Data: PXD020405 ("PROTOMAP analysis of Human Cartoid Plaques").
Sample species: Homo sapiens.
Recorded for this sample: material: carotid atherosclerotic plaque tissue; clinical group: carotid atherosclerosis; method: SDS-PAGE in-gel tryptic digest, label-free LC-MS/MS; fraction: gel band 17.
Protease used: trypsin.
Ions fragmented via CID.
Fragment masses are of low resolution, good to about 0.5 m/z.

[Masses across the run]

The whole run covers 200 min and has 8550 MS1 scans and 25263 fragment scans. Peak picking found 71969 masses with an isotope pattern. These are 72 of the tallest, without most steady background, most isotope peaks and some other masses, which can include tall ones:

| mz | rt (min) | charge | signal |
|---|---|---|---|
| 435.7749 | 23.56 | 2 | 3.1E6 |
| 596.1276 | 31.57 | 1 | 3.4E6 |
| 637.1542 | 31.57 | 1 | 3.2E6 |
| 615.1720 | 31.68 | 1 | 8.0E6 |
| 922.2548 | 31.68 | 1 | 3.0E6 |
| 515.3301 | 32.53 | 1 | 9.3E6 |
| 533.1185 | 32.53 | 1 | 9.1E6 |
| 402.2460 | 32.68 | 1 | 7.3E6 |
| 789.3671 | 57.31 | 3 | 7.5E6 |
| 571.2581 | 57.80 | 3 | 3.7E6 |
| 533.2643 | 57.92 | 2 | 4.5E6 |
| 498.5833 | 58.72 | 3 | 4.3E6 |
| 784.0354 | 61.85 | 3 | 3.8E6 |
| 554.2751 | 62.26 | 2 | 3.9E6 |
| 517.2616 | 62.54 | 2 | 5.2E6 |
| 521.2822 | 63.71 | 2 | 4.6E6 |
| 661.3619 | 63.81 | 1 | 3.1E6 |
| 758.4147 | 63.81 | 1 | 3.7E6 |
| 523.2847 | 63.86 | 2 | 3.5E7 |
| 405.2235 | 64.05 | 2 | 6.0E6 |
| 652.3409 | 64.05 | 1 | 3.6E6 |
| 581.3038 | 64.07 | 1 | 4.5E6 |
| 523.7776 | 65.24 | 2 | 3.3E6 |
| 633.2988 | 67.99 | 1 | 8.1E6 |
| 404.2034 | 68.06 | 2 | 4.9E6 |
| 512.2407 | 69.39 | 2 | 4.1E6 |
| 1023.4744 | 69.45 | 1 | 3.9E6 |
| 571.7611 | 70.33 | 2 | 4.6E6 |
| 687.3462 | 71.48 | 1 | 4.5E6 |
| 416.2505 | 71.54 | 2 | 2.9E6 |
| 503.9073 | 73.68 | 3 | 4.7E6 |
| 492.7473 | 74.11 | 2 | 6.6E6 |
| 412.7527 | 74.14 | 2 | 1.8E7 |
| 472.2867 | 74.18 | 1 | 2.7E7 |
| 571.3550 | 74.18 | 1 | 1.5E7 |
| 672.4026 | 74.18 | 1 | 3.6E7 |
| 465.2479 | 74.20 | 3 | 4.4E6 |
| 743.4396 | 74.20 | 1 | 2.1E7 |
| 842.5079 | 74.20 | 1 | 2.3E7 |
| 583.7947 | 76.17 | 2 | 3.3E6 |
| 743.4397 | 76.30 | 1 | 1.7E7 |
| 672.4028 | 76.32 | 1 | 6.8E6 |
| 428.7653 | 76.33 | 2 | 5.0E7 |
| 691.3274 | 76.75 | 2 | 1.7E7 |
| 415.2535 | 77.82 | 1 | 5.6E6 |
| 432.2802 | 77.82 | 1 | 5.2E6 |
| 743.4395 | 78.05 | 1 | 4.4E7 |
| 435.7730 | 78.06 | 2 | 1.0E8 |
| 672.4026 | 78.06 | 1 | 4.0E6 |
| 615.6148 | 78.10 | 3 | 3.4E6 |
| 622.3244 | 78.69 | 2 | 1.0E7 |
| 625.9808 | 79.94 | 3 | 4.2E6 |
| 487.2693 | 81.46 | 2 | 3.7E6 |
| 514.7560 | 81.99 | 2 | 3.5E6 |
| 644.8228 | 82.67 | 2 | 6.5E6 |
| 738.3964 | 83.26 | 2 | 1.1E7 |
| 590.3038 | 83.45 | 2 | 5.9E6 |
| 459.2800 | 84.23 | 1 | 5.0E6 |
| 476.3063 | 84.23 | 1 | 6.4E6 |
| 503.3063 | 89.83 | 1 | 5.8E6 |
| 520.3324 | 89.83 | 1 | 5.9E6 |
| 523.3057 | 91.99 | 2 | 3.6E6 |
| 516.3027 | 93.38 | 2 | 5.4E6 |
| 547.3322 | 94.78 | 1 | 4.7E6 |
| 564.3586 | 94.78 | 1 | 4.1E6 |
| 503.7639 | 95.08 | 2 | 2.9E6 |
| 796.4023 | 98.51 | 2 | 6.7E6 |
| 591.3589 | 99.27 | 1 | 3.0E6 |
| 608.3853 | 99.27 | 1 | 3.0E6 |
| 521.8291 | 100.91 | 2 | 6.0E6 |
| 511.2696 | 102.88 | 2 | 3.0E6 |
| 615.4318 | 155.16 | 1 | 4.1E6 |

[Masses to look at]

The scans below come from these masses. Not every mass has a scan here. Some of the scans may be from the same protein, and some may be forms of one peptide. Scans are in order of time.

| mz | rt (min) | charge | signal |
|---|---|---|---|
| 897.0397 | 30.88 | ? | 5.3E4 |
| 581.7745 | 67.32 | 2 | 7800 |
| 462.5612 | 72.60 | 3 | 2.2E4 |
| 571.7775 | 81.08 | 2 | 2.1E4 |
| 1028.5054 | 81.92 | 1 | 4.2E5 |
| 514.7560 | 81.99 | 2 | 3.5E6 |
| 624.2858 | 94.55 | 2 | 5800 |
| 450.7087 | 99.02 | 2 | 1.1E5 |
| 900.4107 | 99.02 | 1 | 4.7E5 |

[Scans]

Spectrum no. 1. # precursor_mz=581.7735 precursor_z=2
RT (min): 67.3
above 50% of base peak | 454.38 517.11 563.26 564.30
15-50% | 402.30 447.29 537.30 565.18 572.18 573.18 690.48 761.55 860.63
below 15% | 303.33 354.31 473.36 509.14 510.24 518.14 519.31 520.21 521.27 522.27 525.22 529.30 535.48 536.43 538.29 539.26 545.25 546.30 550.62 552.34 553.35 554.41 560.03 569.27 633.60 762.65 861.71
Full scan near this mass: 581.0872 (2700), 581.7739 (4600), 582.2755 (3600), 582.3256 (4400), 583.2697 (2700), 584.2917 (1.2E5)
Labelled peaks: 303.33 -> y2 or b2 | 402.30 -> b3 | 447.29 -> y4 | 473.36 -> b4 | 573.18 -> parent-18^2+ | 633.60 -> y5 | 690.48 -> y6 | 761.55 -> y7 | 762.65 -> y7 13C | 860.63 -> y8 | 861.71 -> y8 13C
Best candidate: C[Propionamide]QVAGWGSQR - moderate

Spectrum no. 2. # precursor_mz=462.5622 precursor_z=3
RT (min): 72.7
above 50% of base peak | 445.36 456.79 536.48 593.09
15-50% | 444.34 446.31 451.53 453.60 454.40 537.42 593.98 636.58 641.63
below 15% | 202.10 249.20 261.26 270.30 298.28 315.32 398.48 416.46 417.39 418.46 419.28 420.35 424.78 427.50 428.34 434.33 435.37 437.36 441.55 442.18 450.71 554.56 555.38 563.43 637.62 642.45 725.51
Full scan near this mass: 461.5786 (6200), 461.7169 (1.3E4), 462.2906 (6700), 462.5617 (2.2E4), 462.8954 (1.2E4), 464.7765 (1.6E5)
Labelled peaks: 202.10 -> b2 | 261.26 -> y2 | 298.28 -> b3-17 | 315.32 -> b3 | 398.48 -> y6^2+ | 442.18 -> b7^2+ | 444.34 -> b4-18 | 445.36 -> b4-17 | 456.79 -> parent-18^3+ | 536.48 -> y8^2+ | 554.56 -> b9-18^2+ | 593.09 -> y9^2+ | 636.58 -> y10^2+
Best candidate: NSLFEYQKN[Deamidated]NK - moderate; NSLFEYQ[Deamidated]KNNK - very low; NSLFEYQKNN[Deamidated]K - very low
Positional isomers that this scan does not fully resolve.

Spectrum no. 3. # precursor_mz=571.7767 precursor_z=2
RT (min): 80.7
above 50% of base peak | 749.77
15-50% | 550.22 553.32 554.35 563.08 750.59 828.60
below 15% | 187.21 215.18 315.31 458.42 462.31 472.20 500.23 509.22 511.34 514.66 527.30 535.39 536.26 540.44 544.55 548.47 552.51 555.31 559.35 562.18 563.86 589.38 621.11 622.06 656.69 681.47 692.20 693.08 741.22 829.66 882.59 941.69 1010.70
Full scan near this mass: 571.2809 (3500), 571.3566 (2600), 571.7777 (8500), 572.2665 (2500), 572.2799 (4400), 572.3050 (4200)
Labelled peaks: 315.31 -> b3 | 462.31 -> b4 | 535.39 -> y4-17 | 552.51 -> y4 | 563.08 -> parent-18^2+ | 681.47 -> y5 | 828.60 -> y6 | 829.66 -> y6 13C | 882.59 -> b7 | 941.69 -> y7
Best candidate: NSLFEYQKN - very high

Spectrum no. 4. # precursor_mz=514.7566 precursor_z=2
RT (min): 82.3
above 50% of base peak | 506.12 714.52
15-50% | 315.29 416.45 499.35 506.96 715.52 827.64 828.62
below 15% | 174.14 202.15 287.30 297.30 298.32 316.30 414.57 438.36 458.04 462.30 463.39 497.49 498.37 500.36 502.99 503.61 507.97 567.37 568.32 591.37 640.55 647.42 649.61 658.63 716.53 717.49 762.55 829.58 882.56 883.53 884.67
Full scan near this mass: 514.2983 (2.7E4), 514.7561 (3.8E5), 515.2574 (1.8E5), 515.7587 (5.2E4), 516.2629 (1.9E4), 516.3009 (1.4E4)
Relative to scan 3, the neutral mass is about 114.04 Da lighter. The peaks in common include scan 3's b3, b4 and b7. Shifted by that mass: that scan's y4 to 438.36 (y3 here), y5 to 567.37 (y4 here), y6 to 714.52 (y5 here), y7 to 827.64 (y6 here).
Labelled peaks: 174.14 -> a2 | 202.15 -> b2 | 287.30 -> a3 | 297.30 -> b3-18 | 315.29 -> b3 | 438.36 -> y3 | 458.04 -> y7^2+ | 462.30 -> b4 | 506.12 -> parent-18^2+ | 567.37 -> y4 | 591.37 -> b5 | 714.52 -> y5 | 827.64 -> y6 | 882.56 -> b7
Best candidate: NSLFEYQK - very high

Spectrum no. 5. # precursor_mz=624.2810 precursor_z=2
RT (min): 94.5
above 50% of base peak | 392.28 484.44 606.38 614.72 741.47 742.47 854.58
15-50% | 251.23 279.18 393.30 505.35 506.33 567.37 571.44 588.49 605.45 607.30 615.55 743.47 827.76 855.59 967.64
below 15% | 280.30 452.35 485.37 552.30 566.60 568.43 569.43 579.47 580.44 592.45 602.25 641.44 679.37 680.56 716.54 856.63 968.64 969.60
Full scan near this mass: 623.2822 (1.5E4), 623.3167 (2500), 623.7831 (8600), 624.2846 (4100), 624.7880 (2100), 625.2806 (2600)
Labelled peaks: 279.18 -> y2 | 392.28 -> y3 | 393.30 -> y3 13C | 506.33 -> y4 | 641.44 -> b6
Best candidate: DSHSLTTNIME - high

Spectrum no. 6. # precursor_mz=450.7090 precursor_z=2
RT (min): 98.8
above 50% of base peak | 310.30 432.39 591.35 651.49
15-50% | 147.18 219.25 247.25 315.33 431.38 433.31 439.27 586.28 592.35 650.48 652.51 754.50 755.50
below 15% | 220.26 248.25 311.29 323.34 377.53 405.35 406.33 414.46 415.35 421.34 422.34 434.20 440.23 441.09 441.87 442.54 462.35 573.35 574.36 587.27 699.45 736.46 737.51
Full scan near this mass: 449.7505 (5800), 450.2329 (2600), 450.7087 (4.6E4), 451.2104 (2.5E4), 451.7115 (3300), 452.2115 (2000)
Against scan 4, this peptide measures about 128.10 Da lighter. Shared peaks include that scan's b3, b4 and b5. Shifted by that mass: that scan's b7 to 754.50 (b6 here), y3 to 310.30 (y2 here), y4 to 439.27 (y3 here), y5 to 586.28 (y4 here), y6 to 699.45 (y5 here).
Labelled peaks: 147.18 -> y1 | 310.30 -> y2 | 315.33 -> b3 | 421.34 -> y3-18 | 439.27 -> y3 | 440.23 -> y3 13C | 441.87 -> parent-18^2+ | 462.35 -> b4 | 573.35 -> b5-18 | 586.28 -> y4 | 587.27 -> y4 13C | 591.35 -> b5 | 592.35 -> b5 13C | 699.45 -> y5 | 736.46 -> b6-18 | 754.50 -> b6 | 755.50 -> b6 13C
Best candidate: NSLFEYQ - very high

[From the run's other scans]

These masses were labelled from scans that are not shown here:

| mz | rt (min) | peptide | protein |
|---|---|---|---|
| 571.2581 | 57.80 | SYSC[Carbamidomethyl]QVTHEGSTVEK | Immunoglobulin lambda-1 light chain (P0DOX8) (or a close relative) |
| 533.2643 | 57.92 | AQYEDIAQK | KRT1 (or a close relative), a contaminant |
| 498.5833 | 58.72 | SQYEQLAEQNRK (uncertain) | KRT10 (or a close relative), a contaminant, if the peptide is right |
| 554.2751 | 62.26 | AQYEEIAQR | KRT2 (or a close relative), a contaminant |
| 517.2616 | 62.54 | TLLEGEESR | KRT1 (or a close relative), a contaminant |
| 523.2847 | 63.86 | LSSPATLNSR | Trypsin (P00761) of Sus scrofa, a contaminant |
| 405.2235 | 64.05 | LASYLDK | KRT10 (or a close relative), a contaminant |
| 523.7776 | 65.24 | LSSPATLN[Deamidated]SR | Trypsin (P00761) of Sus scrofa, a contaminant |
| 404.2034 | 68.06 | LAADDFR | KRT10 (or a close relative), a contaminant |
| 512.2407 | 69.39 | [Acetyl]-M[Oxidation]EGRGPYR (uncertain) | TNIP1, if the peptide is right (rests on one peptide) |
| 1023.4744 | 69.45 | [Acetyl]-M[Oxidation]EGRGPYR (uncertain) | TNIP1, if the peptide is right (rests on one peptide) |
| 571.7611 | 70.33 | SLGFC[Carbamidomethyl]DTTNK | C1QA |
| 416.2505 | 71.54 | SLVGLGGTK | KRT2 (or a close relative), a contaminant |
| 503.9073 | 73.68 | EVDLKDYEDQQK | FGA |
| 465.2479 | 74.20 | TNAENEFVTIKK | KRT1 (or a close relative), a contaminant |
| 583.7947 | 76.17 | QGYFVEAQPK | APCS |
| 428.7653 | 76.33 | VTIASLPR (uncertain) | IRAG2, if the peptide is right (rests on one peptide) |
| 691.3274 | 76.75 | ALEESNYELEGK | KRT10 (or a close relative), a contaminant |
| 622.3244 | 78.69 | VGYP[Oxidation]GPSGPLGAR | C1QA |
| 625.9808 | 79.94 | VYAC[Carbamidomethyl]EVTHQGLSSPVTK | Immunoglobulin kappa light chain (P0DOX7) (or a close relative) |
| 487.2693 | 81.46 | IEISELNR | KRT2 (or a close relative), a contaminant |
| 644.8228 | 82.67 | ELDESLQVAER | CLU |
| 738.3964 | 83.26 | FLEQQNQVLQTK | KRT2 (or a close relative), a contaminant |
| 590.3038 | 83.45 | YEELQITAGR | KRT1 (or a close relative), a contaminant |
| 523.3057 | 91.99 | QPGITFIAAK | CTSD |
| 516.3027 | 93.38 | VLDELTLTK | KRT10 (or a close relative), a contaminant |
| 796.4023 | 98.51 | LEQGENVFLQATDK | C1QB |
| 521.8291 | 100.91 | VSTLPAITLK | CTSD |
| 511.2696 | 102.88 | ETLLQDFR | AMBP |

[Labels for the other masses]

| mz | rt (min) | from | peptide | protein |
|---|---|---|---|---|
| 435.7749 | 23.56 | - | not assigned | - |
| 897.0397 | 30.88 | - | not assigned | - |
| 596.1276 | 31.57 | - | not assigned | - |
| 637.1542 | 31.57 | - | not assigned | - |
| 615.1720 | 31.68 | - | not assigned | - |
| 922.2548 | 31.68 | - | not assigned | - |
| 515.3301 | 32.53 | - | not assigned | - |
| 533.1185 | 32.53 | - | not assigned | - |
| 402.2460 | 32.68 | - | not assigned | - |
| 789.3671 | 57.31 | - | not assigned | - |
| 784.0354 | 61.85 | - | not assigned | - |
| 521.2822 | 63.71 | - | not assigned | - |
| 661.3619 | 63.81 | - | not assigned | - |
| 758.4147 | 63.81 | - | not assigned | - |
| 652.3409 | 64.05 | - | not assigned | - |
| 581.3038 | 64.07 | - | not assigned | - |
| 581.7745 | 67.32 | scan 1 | C[Propionamide]QVAGWGSQR (uncertain) | AZU1, if the peptide is right |
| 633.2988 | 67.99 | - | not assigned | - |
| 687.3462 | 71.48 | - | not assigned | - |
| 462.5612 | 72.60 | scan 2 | NSLFEYQKN[Deamidated]NK (site uncertain) | FGA |
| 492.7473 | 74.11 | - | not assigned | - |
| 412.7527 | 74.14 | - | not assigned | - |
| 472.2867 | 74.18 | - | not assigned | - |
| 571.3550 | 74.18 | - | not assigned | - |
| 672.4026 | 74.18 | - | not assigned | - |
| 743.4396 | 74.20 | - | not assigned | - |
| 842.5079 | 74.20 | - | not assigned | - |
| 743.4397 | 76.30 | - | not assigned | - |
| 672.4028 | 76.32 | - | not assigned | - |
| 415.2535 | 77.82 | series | probably an ethoxylated polymer, in a series 44.026 Da apart in neutral mass | - |
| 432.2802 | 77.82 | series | probably an ethoxylated polymer, in a series 44.026 Da apart in neutral mass | - |
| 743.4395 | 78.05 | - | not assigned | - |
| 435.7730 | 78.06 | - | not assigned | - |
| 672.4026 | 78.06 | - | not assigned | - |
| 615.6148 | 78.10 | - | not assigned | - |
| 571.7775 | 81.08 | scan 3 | NSLFEYQKN | FGA |
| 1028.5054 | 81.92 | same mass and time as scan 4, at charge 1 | NSLFEYQK | FGA |
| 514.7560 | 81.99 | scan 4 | NSLFEYQK | FGA |
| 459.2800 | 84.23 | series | probably an ethoxylated polymer, in a series 44.026 Da apart in neutral mass | - |
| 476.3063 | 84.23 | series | probably an ethoxylated polymer, in a series 44.026 Da apart in neutral mass | - |
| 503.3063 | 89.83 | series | probably an ethoxylated polymer, in a series 44.026 Da apart in neutral mass | - |
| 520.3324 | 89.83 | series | probably an ethoxylated polymer, in a series 44.026 Da apart in neutral mass | - |
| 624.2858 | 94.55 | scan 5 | DSHSLTTNIME | FGA |
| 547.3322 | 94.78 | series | probably an ethoxylated polymer, in a series 44.026 Da apart in neutral mass | - |
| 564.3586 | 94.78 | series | probably an ethoxylated polymer, in a series 44.026 Da apart in neutral mass | - |
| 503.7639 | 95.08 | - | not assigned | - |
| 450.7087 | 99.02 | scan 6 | NSLFEYQ | FGA |
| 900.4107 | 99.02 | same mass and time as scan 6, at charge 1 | NSLFEYQ | FGA |
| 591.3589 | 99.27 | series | probably an ethoxylated polymer, in a series 44.026 Da apart in neutral mass | - |
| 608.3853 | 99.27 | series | probably an ethoxylated polymer, in a series 44.026 Da apart in neutral mass | - |
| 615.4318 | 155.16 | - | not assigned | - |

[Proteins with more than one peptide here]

- Scans 2, 3, 4, 5 and 6: 5 peptides of Fibrinogen alpha chain (FGA, P02671). These scans cover residues 90-111 of its 866 residues.